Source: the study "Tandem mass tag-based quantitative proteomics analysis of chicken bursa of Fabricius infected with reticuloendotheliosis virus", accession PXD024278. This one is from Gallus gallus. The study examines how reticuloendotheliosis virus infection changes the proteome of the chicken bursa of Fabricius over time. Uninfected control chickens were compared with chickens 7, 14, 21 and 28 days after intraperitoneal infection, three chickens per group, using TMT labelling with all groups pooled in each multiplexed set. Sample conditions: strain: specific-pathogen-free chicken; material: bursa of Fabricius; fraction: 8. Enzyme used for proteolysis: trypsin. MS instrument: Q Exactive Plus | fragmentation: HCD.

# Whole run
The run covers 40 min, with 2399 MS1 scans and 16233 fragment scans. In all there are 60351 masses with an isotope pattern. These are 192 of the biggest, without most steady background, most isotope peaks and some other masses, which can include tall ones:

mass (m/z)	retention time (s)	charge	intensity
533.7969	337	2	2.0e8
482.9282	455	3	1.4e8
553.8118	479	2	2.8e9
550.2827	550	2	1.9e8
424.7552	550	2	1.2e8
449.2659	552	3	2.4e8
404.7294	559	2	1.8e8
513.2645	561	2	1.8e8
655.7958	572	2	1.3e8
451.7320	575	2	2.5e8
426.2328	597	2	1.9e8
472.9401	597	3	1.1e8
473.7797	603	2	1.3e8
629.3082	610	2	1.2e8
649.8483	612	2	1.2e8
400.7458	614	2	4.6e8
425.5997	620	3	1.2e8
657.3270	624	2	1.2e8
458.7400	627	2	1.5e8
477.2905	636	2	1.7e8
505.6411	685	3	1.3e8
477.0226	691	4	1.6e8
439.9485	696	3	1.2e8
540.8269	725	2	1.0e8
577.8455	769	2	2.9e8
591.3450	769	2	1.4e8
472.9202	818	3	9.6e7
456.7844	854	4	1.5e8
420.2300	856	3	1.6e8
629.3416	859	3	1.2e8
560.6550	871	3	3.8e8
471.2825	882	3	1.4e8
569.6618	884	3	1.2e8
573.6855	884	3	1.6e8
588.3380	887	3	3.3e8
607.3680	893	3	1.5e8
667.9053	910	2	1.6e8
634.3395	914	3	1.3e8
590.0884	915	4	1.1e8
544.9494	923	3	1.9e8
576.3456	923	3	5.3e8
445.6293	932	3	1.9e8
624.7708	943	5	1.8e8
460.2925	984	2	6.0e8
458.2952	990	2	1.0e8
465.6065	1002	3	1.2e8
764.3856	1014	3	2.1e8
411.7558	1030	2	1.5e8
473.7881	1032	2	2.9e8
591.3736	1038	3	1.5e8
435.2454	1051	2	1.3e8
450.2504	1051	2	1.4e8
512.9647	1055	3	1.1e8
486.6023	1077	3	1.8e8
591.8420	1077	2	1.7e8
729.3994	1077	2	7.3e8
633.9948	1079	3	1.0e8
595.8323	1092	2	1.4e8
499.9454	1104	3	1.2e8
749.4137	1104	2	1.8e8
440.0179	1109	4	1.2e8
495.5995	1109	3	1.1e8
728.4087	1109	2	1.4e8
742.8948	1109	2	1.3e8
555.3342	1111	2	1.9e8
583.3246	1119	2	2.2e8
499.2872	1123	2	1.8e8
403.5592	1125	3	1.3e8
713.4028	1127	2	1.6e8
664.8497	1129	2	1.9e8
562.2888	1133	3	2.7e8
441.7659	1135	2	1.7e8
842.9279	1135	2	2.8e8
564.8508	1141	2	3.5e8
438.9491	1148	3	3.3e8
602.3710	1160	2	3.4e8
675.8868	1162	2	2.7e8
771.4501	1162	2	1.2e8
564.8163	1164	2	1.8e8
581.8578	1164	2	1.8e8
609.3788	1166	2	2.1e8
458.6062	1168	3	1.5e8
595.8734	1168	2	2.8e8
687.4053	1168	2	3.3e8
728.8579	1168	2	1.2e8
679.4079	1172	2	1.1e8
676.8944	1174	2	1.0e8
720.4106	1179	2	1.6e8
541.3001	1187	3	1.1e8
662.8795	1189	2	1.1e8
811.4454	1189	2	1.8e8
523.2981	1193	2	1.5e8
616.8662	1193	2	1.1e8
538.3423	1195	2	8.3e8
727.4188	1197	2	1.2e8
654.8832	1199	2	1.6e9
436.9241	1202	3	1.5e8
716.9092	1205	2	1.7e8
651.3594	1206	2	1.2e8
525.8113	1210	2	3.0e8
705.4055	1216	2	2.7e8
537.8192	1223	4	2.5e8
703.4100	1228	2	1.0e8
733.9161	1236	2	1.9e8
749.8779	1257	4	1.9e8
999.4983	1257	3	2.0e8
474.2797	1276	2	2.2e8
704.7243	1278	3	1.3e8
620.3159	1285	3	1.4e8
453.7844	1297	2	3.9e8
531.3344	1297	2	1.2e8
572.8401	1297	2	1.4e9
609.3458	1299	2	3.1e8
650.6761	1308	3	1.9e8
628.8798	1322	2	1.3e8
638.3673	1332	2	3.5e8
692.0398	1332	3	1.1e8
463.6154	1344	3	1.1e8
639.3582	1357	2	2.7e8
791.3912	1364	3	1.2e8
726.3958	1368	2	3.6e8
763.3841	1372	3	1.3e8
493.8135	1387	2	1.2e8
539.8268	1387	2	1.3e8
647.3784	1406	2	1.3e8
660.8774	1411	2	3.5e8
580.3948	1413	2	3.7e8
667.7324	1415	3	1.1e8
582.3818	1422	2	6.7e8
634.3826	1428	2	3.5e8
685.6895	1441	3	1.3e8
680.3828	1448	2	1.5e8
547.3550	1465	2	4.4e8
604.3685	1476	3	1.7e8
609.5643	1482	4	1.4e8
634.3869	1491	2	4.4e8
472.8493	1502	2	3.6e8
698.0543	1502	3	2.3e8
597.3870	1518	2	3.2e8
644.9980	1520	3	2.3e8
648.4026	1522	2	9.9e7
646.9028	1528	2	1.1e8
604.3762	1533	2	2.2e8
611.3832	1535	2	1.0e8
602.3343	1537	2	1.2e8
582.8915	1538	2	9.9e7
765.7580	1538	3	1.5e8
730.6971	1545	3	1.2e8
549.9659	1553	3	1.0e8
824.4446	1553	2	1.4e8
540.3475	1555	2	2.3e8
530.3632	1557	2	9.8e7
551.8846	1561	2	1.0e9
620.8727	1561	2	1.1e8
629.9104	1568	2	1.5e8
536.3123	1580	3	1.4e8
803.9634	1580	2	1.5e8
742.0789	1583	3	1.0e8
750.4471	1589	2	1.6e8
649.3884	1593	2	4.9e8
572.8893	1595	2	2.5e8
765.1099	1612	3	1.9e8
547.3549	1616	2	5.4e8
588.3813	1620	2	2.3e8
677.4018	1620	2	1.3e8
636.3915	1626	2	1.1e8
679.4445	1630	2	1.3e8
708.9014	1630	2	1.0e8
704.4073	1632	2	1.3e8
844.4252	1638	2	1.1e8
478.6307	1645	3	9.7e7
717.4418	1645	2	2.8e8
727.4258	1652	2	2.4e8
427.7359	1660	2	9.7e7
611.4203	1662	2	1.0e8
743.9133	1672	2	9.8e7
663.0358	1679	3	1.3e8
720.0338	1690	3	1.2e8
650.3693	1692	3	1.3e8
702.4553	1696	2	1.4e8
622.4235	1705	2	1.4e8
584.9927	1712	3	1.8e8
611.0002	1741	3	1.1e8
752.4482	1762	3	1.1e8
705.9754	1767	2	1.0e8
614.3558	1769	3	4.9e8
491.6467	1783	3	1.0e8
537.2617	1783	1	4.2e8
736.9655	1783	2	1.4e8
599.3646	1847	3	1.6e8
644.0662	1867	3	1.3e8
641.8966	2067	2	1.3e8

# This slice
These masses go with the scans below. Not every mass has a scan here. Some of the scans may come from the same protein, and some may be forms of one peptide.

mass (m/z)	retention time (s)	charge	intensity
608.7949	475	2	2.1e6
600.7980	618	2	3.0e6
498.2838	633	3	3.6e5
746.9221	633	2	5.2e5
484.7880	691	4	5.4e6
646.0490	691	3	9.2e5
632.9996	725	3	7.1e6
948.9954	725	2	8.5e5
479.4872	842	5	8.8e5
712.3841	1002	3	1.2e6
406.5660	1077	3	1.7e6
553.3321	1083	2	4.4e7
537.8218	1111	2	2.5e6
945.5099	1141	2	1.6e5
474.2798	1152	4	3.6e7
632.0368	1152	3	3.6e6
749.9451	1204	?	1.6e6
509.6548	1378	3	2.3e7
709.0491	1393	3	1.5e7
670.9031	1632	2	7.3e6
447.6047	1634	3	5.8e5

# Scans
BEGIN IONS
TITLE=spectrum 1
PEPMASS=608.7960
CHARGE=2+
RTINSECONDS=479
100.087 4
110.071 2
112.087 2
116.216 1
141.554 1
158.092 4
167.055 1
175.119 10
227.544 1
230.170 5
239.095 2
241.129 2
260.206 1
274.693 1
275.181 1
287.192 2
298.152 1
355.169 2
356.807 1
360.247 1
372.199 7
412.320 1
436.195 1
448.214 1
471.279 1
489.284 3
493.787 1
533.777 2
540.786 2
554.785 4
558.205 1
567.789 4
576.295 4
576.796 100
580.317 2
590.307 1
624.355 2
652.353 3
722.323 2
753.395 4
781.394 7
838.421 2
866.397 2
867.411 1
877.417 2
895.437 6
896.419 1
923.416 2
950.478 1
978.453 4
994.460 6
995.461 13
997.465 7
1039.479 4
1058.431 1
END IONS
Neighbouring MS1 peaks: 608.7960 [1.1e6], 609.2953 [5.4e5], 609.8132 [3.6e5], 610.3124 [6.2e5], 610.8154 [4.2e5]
Top hit: [TMT6plex]-GTTYEGGM[Oxidation]R
Chance of being right: 0.99
Protein: Arylsulfatase A (ARSA, A0A8V0XXM5)
Peak assignments: imm R-NH3 (112.087); y1-NH3 (158.092); y1 (175.119); cleaved tag (230.170); b1 (287.192); a2 (360.247); y4-CH4SO (372.199); y4 (436.195); b3-H2O (471.279); b3 (489.284); precursor-CH4SO²⁺ (576.796); a4 (624.355); b4 (652.353); a5 (753.395); b5 (781.394); b6 (838.421); y8-CH4SO (866.397); b7-H2O (877.417); b7 (895.437)

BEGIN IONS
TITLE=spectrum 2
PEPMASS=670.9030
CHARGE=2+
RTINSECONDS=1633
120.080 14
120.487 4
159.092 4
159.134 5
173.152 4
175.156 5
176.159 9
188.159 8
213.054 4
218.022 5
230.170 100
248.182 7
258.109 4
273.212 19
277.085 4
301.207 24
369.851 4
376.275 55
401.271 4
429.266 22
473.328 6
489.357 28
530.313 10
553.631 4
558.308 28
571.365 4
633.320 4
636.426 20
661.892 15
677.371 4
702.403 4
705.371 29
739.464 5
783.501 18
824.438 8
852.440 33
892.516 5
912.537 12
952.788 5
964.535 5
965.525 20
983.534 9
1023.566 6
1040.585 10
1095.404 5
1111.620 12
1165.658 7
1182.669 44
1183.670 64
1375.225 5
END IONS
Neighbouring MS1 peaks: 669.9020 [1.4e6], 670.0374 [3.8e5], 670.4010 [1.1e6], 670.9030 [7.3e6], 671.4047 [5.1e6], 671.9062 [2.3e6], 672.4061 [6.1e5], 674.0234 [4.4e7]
Top hit: [TMT6plex]-AQEFFLK[TMT6plex]
Chance of being right: 0.99
Protein: WD repeat-containing protein 91 (WDR91, Q5ZLL7)
Peak assignments: imm F (120.080); cleaved tag (230.170); int QE (258.109); a1 (273.212); b1 (301.207); y1 (376.275); a2 (401.271); b2 (429.266); y2 (489.357); a3 (530.313); b3 (558.308); y3 (636.426); precursor-H2O²⁺ (661.892); b4 (705.371); y4 (783.501); b5 (852.440); y5 (912.537); b6 (965.525); y6-NH3 (1023.566); y6 (1040.585)

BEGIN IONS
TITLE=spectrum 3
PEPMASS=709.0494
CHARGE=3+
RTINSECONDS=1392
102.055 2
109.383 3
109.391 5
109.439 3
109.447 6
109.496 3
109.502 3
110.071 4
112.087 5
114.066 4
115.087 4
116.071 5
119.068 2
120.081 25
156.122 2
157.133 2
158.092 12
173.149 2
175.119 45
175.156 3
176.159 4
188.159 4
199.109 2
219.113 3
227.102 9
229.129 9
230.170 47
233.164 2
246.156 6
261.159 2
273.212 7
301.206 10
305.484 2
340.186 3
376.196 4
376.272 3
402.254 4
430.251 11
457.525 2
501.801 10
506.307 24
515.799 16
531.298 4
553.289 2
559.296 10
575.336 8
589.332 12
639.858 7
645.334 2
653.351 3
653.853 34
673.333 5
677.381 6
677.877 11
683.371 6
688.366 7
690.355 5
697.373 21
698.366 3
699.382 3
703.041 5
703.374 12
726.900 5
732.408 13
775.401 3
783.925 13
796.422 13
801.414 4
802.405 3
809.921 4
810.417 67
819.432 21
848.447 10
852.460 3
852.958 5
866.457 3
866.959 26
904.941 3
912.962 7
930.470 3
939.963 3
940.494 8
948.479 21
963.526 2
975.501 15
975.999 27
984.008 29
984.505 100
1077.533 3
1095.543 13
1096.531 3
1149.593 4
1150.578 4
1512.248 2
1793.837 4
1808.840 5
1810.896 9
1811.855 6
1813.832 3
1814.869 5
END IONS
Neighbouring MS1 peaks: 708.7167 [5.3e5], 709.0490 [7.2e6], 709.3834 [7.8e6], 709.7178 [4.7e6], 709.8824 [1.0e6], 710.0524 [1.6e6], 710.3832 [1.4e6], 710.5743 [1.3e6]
Top hit: [TMT6plex]-AEENK[TMT6plex]FESPELFAR
Chance of being right: 0.99
Protein: Diaphanous related formin 2 (DIAPH2, A0A8V0Z4F8)
Peak assignments: imm E (102.055); imm R-NH3 (112.087); imm F (120.081); y1-NH3 (158.092); y1 (175.119); int PE-CO (199.109); int FA (219.113); int PE (227.102); y2-NH3 (229.129); cleaved tag (230.170); int LF-CO (233.164); y2 (246.156); int LF (261.159); a1 (273.212); b1 (301.206); int PEL (340.186); y3-NH3 (376.196); a2 (402.254); b2 (430.251); y4 (506.307); b5²⁺ (515.799); a3 (531.298); b3 (559.296); b6²⁺ (589.332); b7-NH3²⁺ (645.334); b7²⁺ (653.853); b4 (673.333); b8-H2O²⁺ (688.366); b8²⁺ (697.373); precursor-H2O³⁺ (703.041); precursor-NH3³⁺ (703.374); y10²⁺ (726.900); y6 (732.408); y11²⁺ (783.925); y7-NH3 (802.405); b10²⁺ (810.417); y7 (819.432); y12²⁺ (848.447); b11²⁺ (866.959); y13²⁺ (912.962); y8-H2O (930.470); b12²⁺ (940.494); y8 (948.479); y9-H2O (1077.533); y9 (1095.543)

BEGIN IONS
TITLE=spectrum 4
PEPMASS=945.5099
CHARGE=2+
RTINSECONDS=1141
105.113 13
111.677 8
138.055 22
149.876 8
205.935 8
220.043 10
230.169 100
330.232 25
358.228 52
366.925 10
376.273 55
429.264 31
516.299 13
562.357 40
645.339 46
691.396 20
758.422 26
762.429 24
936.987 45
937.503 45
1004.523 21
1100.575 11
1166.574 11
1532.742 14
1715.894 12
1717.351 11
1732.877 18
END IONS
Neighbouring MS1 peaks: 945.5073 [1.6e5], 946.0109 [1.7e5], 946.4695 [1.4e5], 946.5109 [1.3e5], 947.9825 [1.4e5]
Top hit: [TMT6plex]-QASELQNQAEWK[TMT6plex]
Chance of being right: 0.99
Protein: WD repeat-containing protein 91 (WDR91, Q5ZLL7)
Peak assignments: cleaved tag (230.169); a1 (330.232); b1 (358.228); y1 (376.273); b2 (429.264); b3 (516.299); y2 (562.357); b4 (645.339); y3 (691.396); b5 (758.422); y4 (762.429); precursor-NH3²⁺ (936.987); y6 (1004.523)

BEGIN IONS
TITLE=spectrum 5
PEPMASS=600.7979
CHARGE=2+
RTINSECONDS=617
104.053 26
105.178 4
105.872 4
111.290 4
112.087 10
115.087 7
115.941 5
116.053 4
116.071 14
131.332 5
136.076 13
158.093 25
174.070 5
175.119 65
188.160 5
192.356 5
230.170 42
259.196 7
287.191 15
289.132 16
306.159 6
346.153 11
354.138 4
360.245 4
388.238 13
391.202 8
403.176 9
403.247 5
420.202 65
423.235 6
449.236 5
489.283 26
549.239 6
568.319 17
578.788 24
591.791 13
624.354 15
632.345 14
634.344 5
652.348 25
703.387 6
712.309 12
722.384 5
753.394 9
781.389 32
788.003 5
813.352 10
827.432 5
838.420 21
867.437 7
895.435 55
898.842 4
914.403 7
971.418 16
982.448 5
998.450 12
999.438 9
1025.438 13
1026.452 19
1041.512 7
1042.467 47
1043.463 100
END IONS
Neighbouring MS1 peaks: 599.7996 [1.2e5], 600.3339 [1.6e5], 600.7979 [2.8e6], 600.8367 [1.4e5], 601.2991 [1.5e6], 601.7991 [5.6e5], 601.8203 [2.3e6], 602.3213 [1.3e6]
Against scan 1, this peptide measures about 16.00 Da lighter. Recurring here: scan 1's b1, b3, b4, b5, b6, b7 and y1. Moved by the same mass: that scan's y4 to 420.202.
Top hit: [TMT6plex]-GTTYEGGMR
Chance of being right: 0.99
Protein: Arylsulfatase A (ARSA, A0A8V0XXM5)
Peak assignments: imm M (104.053); imm R-NH3 (112.087); imm Y (136.076); y1-NH3 (158.093); y1 (175.119); cleaved tag (230.170); a1 (259.196); b1 (287.191); y2-NH3 (289.132); y2 (306.159); y3-NH3 (346.153); a2 (360.245); b2 (388.238); y4-NH3 (403.176); y4 (420.202); b3 (489.283); y5 (549.239); precursor-H2O²⁺ (591.791); a4 (624.354); b4-H2O (634.344); b4 (652.348); y6 (712.309); a5 (753.394); b5 (781.389); y7 (813.352); b6 (838.420); a7 (867.437); b7 (895.435); y8 (914.403)

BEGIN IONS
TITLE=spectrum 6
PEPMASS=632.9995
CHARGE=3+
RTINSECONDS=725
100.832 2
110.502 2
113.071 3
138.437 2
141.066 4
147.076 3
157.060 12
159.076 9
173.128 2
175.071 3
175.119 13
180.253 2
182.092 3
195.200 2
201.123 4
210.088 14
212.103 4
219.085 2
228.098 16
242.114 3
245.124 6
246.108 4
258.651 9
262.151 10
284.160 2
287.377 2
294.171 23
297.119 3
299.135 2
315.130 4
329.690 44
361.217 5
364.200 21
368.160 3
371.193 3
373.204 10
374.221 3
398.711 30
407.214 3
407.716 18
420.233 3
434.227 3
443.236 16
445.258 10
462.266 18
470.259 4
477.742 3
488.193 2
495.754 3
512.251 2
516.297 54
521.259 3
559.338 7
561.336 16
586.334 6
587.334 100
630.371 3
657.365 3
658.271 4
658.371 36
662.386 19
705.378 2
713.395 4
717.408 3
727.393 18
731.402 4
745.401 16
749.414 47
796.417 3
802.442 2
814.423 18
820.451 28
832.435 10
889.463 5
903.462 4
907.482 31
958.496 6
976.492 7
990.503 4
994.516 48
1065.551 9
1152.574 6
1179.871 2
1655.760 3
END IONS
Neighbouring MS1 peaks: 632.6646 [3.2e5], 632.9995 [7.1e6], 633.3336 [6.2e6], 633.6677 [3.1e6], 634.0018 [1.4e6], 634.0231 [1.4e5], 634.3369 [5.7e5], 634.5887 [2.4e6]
Top hit: [TMT6plex]-GSAAAASSASSASTVTVSR
Chance of being right: 0.99
Protein: Lamin-A (LMNA, P13648)
Peak assignments: int SA-H2O (141.066); int SS-CO (147.076); int SS-H2O (157.060); int SA (159.076); int TV-CO (173.128); int SS (175.071); y1 (175.119); int TV (201.123); int ASS-H2O (228.098); y2-NH3 (245.124); int ASS (246.108); y2 (262.151); y3 (361.217); b2 (374.221); b3 (445.258); y4 (462.266); b4 (516.297); a5 (559.338); y5 (561.336); b5 (587.334); b6 (658.371); y6 (662.386); a7 (717.408); b7-H2O (727.393); y7-H2O (731.402); b7 (745.401); y7 (749.414); y8-H2O (802.442); b8-H2O (814.423); y8 (820.451); b8 (832.435); y9 (907.482); b10 (990.503); y10 (994.516); y11 (1065.551); y12 (1152.574)

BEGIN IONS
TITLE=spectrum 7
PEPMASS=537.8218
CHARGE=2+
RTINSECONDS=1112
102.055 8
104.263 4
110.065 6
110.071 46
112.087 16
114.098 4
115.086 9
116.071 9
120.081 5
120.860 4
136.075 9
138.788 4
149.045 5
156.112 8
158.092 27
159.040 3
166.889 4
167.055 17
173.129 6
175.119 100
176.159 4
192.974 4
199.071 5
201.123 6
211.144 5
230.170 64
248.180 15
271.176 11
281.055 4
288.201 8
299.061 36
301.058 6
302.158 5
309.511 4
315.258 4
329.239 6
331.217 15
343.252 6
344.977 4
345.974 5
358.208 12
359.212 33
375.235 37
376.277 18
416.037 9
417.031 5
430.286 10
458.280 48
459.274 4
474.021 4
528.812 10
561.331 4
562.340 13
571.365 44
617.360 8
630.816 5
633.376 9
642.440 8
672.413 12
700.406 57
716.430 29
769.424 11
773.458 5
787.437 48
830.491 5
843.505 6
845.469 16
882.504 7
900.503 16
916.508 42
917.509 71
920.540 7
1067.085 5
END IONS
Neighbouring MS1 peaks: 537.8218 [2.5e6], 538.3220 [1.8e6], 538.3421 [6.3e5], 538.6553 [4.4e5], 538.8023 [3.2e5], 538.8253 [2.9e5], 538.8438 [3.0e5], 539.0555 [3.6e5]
Top hit: [TMT6plex]-EVIESLR
Chance of being right: 0.85
Close rivals: [TMT6plex]-EVLESIR (confidence 0.10)
The I/L forms fit the peaks equally well.
Protein: A-kinase anchoring protein 9 (AKAP9, A0A8V0XKR6)
Peak assignments under the best match: imm E (102.055); imm R-NH3 (112.087); y1-NH3 (158.092); int SL-CO (173.129); y1 (175.119); int SL (201.123); cleaved tag (230.170); y2-NH3 (271.176); y2 (288.201); a1 (331.217); y3-NH3 (358.208); b1 (359.212); y3 (375.235); a2 (430.286); b2 (458.280); precursor-H2O²⁺ (528.812); b3 (571.365); y5 (617.360); a4 (672.413); b4 (700.406); y6 (716.430); b5-H2O (769.424); b5 (787.437); b6-H2O (882.504)

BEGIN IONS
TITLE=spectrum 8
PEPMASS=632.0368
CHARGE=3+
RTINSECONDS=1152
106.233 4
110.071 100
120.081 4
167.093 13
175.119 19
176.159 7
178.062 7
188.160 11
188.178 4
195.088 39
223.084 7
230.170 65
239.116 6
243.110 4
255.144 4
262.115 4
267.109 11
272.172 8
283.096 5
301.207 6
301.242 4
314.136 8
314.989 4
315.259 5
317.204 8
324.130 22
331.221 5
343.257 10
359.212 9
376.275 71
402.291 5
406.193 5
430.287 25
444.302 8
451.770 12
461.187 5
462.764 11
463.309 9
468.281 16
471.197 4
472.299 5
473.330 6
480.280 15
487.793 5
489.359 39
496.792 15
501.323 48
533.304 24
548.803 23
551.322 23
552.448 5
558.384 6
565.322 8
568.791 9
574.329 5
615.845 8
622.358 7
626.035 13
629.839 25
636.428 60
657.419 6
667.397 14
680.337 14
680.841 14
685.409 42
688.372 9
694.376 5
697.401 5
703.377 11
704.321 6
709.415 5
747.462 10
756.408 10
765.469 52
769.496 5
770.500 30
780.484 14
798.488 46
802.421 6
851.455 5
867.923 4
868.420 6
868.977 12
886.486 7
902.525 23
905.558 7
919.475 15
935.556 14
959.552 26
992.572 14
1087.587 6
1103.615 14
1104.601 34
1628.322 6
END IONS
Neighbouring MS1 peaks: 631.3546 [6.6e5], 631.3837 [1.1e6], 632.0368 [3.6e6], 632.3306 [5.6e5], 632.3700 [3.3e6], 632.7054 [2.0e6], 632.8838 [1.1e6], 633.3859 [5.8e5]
Top hit: [TMT6plex]-SLAPSIHGHEFIK[TMT6plex]
Chance of being right: 0.99
Protein: DNA replication licensing factor MCM3 (MCM3, Q5ZMN2)
Peak assignments: imm H (110.071); imm F (120.081); int HG-CO (167.093); int HG (195.088); cleaved tag (230.170); int HE-CO (239.116); int HE (267.109); b1 (317.204); int GHE (324.130); y1 (376.275); a2 (402.291); b2 (430.287); y5²⁺ (451.770); int HGHE (461.187); b7²⁺ (468.281); int GHEF (471.197); a3 (473.330); y6²⁺ (480.280); b8-H2O²⁺ (487.793); y2 (489.359); b8²⁺ (496.792); b3 (501.323); y7²⁺ (548.803); b9²⁺ (565.322); precursor-H2O³⁺ (626.035); b10²⁺ (629.839); y3 (636.428); b5-H2O (667.397); b5 (685.409); b11-H2O²⁺ (694.376); y10²⁺ (697.401); b11²⁺ (703.377); y4-H2O (747.462); y4 (765.469); a6 (770.500); b6-H2O (780.484); b6 (798.488); y5 (902.525); b7 (935.556); y6 (959.552); b8 (992.572)

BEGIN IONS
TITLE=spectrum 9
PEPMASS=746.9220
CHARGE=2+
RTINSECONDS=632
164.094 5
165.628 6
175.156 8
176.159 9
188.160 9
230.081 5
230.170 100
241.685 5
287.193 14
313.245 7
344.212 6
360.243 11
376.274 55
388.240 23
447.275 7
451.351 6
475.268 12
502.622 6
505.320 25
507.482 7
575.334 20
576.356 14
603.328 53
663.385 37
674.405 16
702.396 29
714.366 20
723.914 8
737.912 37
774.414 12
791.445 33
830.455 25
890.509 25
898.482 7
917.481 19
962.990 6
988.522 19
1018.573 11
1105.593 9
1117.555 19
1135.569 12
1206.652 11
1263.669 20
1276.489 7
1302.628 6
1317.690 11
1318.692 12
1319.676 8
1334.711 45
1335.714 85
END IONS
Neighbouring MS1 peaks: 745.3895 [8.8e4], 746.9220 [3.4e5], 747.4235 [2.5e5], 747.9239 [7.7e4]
Top hit: [TMT6plex]-GTSQVQSAEK[TMT6plex]
Chance of being right: 0.99
Protein: WD repeat-containing protein 91 (WDR91, Q5ZLL7)
Peak assignments: cleaved tag (230.170); b1 (287.193); a2 (360.243); y1 (376.274); b2 (388.240); a3 (447.275); b3 (475.268); y2 (505.320); a4 (575.334); y3 (576.356); b4 (603.328); y4 (663.385); a5 (674.405); b5 (702.396); precursor-H2O²⁺ (737.912); y5-NH3 (774.414); y5 (791.445); b6 (830.455); y6 (890.509); b7 (917.481); b8 (988.522); y7 (1018.573); y8 (1105.593); b9 (1117.555); y9 (1206.652)

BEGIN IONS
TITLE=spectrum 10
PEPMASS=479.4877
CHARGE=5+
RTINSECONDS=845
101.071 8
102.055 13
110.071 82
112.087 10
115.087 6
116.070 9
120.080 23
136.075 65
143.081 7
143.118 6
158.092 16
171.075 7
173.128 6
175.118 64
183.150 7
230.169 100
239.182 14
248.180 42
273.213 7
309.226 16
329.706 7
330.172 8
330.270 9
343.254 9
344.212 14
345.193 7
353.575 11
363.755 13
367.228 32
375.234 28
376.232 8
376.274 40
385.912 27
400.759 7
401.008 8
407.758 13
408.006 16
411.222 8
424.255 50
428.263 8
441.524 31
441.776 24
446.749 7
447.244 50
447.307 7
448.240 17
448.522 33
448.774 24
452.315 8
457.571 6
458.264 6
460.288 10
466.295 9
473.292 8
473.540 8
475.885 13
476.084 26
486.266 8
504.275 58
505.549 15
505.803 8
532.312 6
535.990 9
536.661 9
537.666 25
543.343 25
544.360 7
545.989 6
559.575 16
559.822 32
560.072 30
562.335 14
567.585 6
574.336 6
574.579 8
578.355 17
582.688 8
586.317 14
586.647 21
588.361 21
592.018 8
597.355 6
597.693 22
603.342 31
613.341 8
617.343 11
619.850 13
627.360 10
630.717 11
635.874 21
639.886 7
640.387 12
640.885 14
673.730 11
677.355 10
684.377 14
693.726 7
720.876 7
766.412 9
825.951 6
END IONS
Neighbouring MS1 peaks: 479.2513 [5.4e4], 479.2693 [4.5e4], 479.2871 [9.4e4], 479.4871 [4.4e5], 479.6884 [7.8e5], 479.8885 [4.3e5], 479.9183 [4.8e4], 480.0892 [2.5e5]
Top hit: [TMT6plex]-RK[TMT6plex]PISDDK[TMT6plex]YVETVR
Chance of being right: 0.99
Protein: Glutathione S-transferase 3 (P26697)
Peak assignments: imm E (102.055); imm R-NH3 (112.087); imm Y (136.075); y1-NH3 (158.092); y1 (175.118); cleaved tag (230.169); b2-NH3²⁺ (363.755); y3 (375.234); b6³⁺ (385.912); b7³⁺ (424.255); precursor-H2O⁵⁺ (475.885); precursor-NH3⁵⁺ (476.084); y4-H2O (486.266); y4 (504.275); b8³⁺ (543.343); y7²⁺ (562.335); y5-NH3 (586.317); b9³⁺ (597.693); y5 (603.342); y8²⁺ (619.850); b7-NH3²⁺ (627.360); b10³⁺ (630.717); b7²⁺ (635.874); b11³⁺ (673.730); y9²⁺ (677.355); y10²⁺ (720.876); y6 (766.412); y12²⁺ (825.951)

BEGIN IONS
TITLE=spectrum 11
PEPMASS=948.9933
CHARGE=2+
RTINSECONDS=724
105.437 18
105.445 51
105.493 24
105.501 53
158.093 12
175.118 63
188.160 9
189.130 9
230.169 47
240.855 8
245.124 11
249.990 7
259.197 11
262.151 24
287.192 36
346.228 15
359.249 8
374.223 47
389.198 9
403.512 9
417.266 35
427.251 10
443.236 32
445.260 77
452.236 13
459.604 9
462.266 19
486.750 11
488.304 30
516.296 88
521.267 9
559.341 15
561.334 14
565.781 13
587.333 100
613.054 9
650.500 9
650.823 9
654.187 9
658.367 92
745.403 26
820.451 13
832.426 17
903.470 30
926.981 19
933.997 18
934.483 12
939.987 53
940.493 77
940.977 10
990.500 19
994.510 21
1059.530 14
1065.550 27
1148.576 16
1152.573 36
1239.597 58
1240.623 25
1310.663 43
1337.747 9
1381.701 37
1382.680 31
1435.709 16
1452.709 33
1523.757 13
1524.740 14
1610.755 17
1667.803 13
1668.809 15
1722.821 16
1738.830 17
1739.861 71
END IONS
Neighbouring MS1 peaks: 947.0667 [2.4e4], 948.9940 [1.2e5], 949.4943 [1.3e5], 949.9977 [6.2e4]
The same neutral mass as scan 6, at another charge and at about the same time. Shared peaks include scan 6's y1, y2, y4, y5, y8, y10, y11 and y12.
Top hit: [TMT6plex]-GSAAAASSASSASTVTVSR
Chance of being right: 0.99
Protein: Lamin-A (LMNA, P13648)
Peak assignments: y1-NH3 (158.093); y1 (175.118); cleaved tag (230.169); y2-NH3 (245.124); a1 (259.197); y2 (262.151); b1 (287.192); a2 (346.228); b2 (374.223); a3 (417.266); b3-H2O (427.251); b3 (445.260); y4 (462.266); a4 (488.304); b4 (516.296); a5 (559.341); y5 (561.334); b5 (587.333); b6 (658.367); b7 (745.403); y8 (820.451); b8 (832.426); b9 (903.470); precursor-H2O²⁺ (939.987); precursor-H2O²⁺ iso1 (940.493); b10 (990.500); y10 (994.510); b11-H2O (1059.530); y11 (1065.550); b12 (1148.576); y12 (1152.573); y13 (1239.597); y14 (1310.663); y15 (1381.701); b15 (1435.709); y16 (1452.709); y17 (1523.757)

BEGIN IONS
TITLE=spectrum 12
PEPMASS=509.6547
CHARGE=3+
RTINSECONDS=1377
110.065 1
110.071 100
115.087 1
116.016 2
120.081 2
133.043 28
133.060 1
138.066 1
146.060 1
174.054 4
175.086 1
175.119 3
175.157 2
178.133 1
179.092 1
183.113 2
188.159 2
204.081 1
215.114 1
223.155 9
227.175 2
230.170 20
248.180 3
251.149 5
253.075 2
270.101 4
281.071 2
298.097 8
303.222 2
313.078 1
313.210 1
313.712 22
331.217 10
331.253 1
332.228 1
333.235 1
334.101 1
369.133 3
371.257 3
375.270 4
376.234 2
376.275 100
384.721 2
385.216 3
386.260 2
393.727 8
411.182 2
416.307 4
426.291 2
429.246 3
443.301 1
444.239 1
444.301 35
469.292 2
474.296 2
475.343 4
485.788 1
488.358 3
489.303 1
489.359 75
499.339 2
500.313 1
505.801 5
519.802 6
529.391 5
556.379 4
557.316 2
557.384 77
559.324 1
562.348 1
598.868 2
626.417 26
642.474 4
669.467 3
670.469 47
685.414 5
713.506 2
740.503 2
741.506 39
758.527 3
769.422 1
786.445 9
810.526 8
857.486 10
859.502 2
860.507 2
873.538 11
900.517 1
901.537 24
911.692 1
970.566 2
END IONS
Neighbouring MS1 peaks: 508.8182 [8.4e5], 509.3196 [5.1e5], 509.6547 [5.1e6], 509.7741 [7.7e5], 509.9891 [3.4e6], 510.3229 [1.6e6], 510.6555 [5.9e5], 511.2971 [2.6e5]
Top hit: [TMT6plex]-TILIAC[Carbamidomethyl]HIK[TMT6plex]
Chance of being right: 0.99
Protein: DNA replication licensing factor MCM3 (MCM3, Q5ZMN2)
Peak assignments: imm H (110.071); imm C(cam) (133.043); int HI-CO (223.155); int IL (227.175); cleaved tag (230.170); int HI (251.149); int C[Carbamidomethyl]H-CO (270.101); int C[Carbamidomethyl]H (298.097); a1 (303.222); y3²⁺ (313.712); b1 (331.217); int AC[Carbamidomethyl]H (369.133); y1 (376.275); y4-NH3²⁺ (385.216); y4²⁺ (393.727); int C[Carbamidomethyl]HI (411.182); a2 (416.307); b2-H2O (426.291); y5²⁺ (429.246); b2 (444.301); y6²⁺ (485.788); y2 (489.359); b7²⁺ (519.802); a3 (529.391); b3 (557.384); y8²⁺ (598.868); y3 (626.417); a4 (642.474); b4 (670.469); a5 (713.506); b5 (741.506); y4-NH3 (769.422); y4 (786.445); y5 (857.486); a6 (873.538); b6 (901.537); y6 (970.566)

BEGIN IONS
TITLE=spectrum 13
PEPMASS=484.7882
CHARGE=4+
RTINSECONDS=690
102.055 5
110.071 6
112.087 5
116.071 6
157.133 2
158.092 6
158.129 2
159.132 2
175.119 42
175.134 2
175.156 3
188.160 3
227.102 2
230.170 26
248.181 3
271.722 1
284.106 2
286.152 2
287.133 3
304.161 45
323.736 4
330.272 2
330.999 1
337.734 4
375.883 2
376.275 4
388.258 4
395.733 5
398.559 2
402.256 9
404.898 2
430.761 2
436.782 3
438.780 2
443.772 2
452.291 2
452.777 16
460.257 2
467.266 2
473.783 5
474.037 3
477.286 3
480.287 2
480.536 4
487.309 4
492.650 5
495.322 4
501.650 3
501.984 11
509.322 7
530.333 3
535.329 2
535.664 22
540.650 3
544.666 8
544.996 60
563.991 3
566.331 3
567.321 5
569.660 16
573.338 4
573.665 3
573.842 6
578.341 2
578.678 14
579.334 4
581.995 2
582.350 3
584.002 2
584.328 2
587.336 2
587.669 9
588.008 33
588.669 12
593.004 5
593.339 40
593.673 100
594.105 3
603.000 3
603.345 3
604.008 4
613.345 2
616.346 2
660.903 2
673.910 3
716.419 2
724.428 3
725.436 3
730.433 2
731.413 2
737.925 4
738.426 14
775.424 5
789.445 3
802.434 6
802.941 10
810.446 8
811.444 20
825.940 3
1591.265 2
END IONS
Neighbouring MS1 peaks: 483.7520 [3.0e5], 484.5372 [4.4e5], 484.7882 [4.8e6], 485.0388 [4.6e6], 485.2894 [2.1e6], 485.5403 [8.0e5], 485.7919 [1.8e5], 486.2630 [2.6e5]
Top hit: [TMT6plex]-SK[TMT6plex]ETLEK[TMT6plex]EER
Chance of being right: 0.99
Protein: Small ribosomal subunit protein mS25 (MRPS25, A0A8V0ZL15)
Peak assignments: imm E (102.055); imm R-NH3 (112.087); y1-NH3 (158.092); y1 (175.119); cleaved tag (230.170); y2-H2O (286.152); y2-NH3 (287.133); y2 (304.161); b2²⁺ (337.734); y4²⁺ (395.733); b3²⁺ (402.256); b4-H2O²⁺ (443.772); b4²⁺ (452.777); y5²⁺ (460.257); precursor-H2O⁴⁺ (480.287); precursor-NH3⁴⁺ (480.536); b7³⁺ (501.984); b5²⁺ (509.322); y9³⁺ (540.650); b8³⁺ (544.996); y7²⁺ (567.321); b6²⁺ (573.842); b9³⁺ (588.008); int EK[TMT6plex]E (616.346)

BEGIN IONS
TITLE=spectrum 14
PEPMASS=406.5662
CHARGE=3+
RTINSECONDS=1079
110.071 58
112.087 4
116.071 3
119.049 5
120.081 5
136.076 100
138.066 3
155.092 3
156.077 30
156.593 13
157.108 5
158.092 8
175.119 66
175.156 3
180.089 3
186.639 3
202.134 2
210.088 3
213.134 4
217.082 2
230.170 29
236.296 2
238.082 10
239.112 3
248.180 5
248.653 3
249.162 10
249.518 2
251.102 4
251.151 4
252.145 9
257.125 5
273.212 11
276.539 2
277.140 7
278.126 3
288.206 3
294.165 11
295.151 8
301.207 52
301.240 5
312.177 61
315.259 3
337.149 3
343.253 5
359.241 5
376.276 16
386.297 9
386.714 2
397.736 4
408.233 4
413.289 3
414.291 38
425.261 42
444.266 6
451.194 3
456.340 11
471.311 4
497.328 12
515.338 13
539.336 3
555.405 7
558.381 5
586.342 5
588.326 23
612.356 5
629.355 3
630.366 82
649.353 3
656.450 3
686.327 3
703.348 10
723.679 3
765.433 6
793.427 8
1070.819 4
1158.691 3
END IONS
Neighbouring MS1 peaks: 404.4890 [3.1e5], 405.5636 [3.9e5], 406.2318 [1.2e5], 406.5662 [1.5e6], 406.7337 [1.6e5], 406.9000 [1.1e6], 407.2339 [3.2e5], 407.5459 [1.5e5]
Top hit: [TMT6plex]-ALTDYIHR
Chance of being right: 0.99
Protein: A-kinase anchoring protein 9 (AKAP9, A0A8V0XKR6)
Peak assignments: imm H (110.071); imm R-NH3 (112.087); imm Y (136.076); y2²⁺ (156.593); y1-H2O (157.108); y1-NH3 (158.092); y1 (175.119); y3²⁺ (213.134); int TD (217.082); cleaved tag (230.170); int IH (251.151); a1 (273.212); y2-H2O (294.165); y2-NH3 (295.151); b1 (301.207); y2 (312.177); a2 (386.297); y3-NH3 (408.233); b2 (414.291); y3 (425.261); b3-H2O (497.328); b3 (515.338); y4 (588.326); b4-H2O (612.356); b4 (630.366); y5-NH3 (686.327); y5 (703.348); a5 (765.433); b5 (793.427)

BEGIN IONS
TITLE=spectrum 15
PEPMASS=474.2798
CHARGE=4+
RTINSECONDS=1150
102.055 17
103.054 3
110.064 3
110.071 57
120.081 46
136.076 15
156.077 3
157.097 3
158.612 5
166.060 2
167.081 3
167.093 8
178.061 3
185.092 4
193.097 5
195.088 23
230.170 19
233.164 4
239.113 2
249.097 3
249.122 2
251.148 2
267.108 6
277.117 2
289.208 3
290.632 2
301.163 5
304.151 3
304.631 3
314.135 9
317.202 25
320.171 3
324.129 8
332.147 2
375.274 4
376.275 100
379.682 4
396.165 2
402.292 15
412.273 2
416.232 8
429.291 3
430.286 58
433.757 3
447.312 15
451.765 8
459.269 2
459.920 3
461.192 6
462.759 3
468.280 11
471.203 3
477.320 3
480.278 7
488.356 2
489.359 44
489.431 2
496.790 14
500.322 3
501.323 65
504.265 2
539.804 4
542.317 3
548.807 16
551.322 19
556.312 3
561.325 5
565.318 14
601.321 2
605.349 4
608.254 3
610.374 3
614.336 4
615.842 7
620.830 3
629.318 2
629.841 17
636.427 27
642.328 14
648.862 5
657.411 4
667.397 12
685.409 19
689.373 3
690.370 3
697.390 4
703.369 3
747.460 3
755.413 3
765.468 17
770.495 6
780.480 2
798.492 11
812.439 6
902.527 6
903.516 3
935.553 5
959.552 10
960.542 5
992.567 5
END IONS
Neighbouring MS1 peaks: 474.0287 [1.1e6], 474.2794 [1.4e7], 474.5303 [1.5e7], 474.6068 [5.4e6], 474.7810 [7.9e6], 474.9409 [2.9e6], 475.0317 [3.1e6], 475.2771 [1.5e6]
The same neutral mass as scan 8, in a different charge state and at about the same time. The peaks in common include that scan's y3, y4, y5, y5²⁺, y6, y6²⁺, y7²⁺ and y10²⁺.
Top hit: [TMT6plex]-SLAPSIHGHEFIK[TMT6plex]
Chance of being right: 0.99
Protein: DNA replication licensing factor MCM3 (MCM3, Q5ZMN2)
Peak assignments: imm E (102.055); imm H (110.071); imm F (120.081); int PS-CO (157.097); int PS-H2O (167.081); int HG-CO (167.093); int PS (185.092); int HG (195.088); cleaved tag (230.170); int HE-CO (239.113); int HE-H2O (249.097); int EF-CO (249.122); int IH (251.148); int HE (267.108); int EF (277.117); a1 (289.208); b1 (317.202); int GHE (324.129); int HGH (332.147); y1 (376.275); a2 (402.292); b2-H2O (412.273); b2 (430.286); y5²⁺ (451.765); b7-H2O²⁺ (459.269); int HGHE (461.192); b7²⁺ (468.280); y6²⁺ (480.278); y2 (489.359); b8²⁺ (496.790); b3 (501.323); y7-H2O²⁺ (539.804); y7²⁺ (548.807); b9-H2O²⁺ (556.312); b9²⁺ (565.318); y8²⁺ (605.349); b10-H2O²⁺ (620.830); int PSIHGH (629.318); b10²⁺ (629.841); y3 (636.427); y9²⁺ (648.862); a5 (657.411); b5-H2O (667.397); b5 (685.409); y10²⁺ (697.390); b11²⁺ (703.369); y4-H2O (747.460); y4 (765.468); a6 (770.495); b6-H2O (780.480); b6 (798.492); y5 (902.527); b7 (935.553); y6 (959.552); b8 (992.567)

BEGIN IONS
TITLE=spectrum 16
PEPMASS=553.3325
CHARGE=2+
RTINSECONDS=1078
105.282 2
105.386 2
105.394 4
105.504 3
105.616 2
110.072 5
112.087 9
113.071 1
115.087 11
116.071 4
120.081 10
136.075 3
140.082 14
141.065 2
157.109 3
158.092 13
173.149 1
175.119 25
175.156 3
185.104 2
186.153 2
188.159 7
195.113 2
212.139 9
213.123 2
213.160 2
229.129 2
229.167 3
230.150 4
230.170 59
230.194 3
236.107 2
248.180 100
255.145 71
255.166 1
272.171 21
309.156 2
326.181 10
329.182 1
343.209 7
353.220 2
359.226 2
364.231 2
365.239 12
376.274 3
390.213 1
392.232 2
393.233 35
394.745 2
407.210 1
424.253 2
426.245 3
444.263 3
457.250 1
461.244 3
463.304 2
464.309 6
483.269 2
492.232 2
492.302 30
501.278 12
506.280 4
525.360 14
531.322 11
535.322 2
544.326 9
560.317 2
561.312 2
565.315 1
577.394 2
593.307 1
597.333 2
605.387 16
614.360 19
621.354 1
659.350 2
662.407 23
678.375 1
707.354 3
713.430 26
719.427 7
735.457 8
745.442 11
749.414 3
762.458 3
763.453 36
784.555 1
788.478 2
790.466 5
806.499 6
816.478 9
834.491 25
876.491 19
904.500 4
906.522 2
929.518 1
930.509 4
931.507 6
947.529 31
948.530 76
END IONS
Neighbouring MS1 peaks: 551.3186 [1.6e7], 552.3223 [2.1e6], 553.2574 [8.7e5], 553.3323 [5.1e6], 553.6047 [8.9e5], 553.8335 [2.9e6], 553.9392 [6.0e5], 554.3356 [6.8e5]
Top hit: [TMT6plex]-YVLGTAPR
Chance of being right: 0.99
Protein: DNA replication licensing factor MCM3 (MCM3, Q5ZMN2)
Peak assignments: imm R-NH3 (112.087); imm Y (136.075); y1-H2O (157.109); y1-NH3 (158.092); y1 (175.119); int VL (213.160); cleaved tag (230.170); y2-NH3 (255.145); y2 (272.171); y3-NH3 (326.181); y3 (343.209); a1 (365.239); b1 (393.233); y4-H2O (426.245); a2 (464.309); y5-H2O (483.269); b2 (492.302); y5 (501.278); precursor-H2O²⁺ (544.326); a3 (577.394); y6-NH3 (597.333); b3 (605.387); y6 (614.360); b4 (662.407); y7 (713.430); a5 (735.457); b5-H2O (745.442); b5 (763.453); a6 (806.499); b6-H2O (816.478); b6 (834.491)

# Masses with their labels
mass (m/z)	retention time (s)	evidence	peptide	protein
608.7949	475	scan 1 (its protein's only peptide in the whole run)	[TMT6plex]-GTTYEGGM[Oxidation]R	ARSA (rests on one peptide)
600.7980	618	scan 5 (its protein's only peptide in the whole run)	[TMT6plex]-GTTYEGGMR	ARSA (rests on one peptide)
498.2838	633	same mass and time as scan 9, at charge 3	[TMT6plex]-GTSQVQSAEK[TMT6plex]	WDR91
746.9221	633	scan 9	[TMT6plex]-GTSQVQSAEK[TMT6plex]	WDR91
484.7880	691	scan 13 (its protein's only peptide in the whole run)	[TMT6plex]-SK[TMT6plex]ETLEK[TMT6plex]EER	MRPS25 (rests on one peptide)
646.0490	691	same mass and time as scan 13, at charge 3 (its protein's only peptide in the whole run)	[TMT6plex]-SK[TMT6plex]ETLEK[TMT6plex]EER	MRPS25 (rests on one peptide)
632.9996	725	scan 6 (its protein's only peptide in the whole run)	[TMT6plex]-GSAAAASSASSASTVTVSR	LMNA (rests on one peptide)
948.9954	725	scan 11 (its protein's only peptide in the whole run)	[TMT6plex]-GSAAAASSASSASTVTVSR	LMNA (rests on one peptide)
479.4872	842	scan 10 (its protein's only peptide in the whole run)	[TMT6plex]-RK[TMT6plex]PISDDK[TMT6plex]YVETVR	Glutathione S-transferase 3 (P26697) (rests on one peptide)
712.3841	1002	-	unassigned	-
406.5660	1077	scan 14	[TMT6plex]-ALTDYIHR	AKAP9
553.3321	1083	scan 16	[TMT6plex]-YVLGTAPR	MCM3
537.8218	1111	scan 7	[TMT6plex]-EVIESLR	AKAP9
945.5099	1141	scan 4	[TMT6plex]-QASELQNQAEWK[TMT6plex]	WDR91
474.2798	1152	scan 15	[TMT6plex]-SLAPSIHGHEFIK[TMT6plex]	MCM3
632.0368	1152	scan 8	[TMT6plex]-SLAPSIHGHEFIK[TMT6plex]	MCM3
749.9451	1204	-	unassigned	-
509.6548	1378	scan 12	[TMT6plex]-TILIAC[Carbamidomethyl]HIK[TMT6plex]	MCM3
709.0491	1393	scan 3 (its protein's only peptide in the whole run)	[TMT6plex]-AEENK[TMT6plex]FESPELFAR	DIAPH2 (rests on one peptide)
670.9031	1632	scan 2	[TMT6plex]-AQEFFLK[TMT6plex]	WDR91
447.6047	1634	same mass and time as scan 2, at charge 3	[TMT6plex]-AQEFFLK[TMT6plex]	WDR91

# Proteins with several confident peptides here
- Scans 2, 4 and 9: 3 peptides of WD repeat-containing protein 91 (WDR91, Q5ZLL7). These scans cover residues 108-126 and 349-358 of its 751 residues.
- Scans 7 and 14: 2 peptides of A-kinase anchoring protein 9 (AKAP9, A0A8V0XKR6). These scans cover residues 2913-2919 and 3913-3920 of its 3947 residues.
- Scans 8, 12, 15 and 16: 3 peptides of DNA replication licensing factor MCM3 (MCM3, Q5ZMN2). These scans cover residues 259-267, 303-315 and 358-365 of its 812 residues.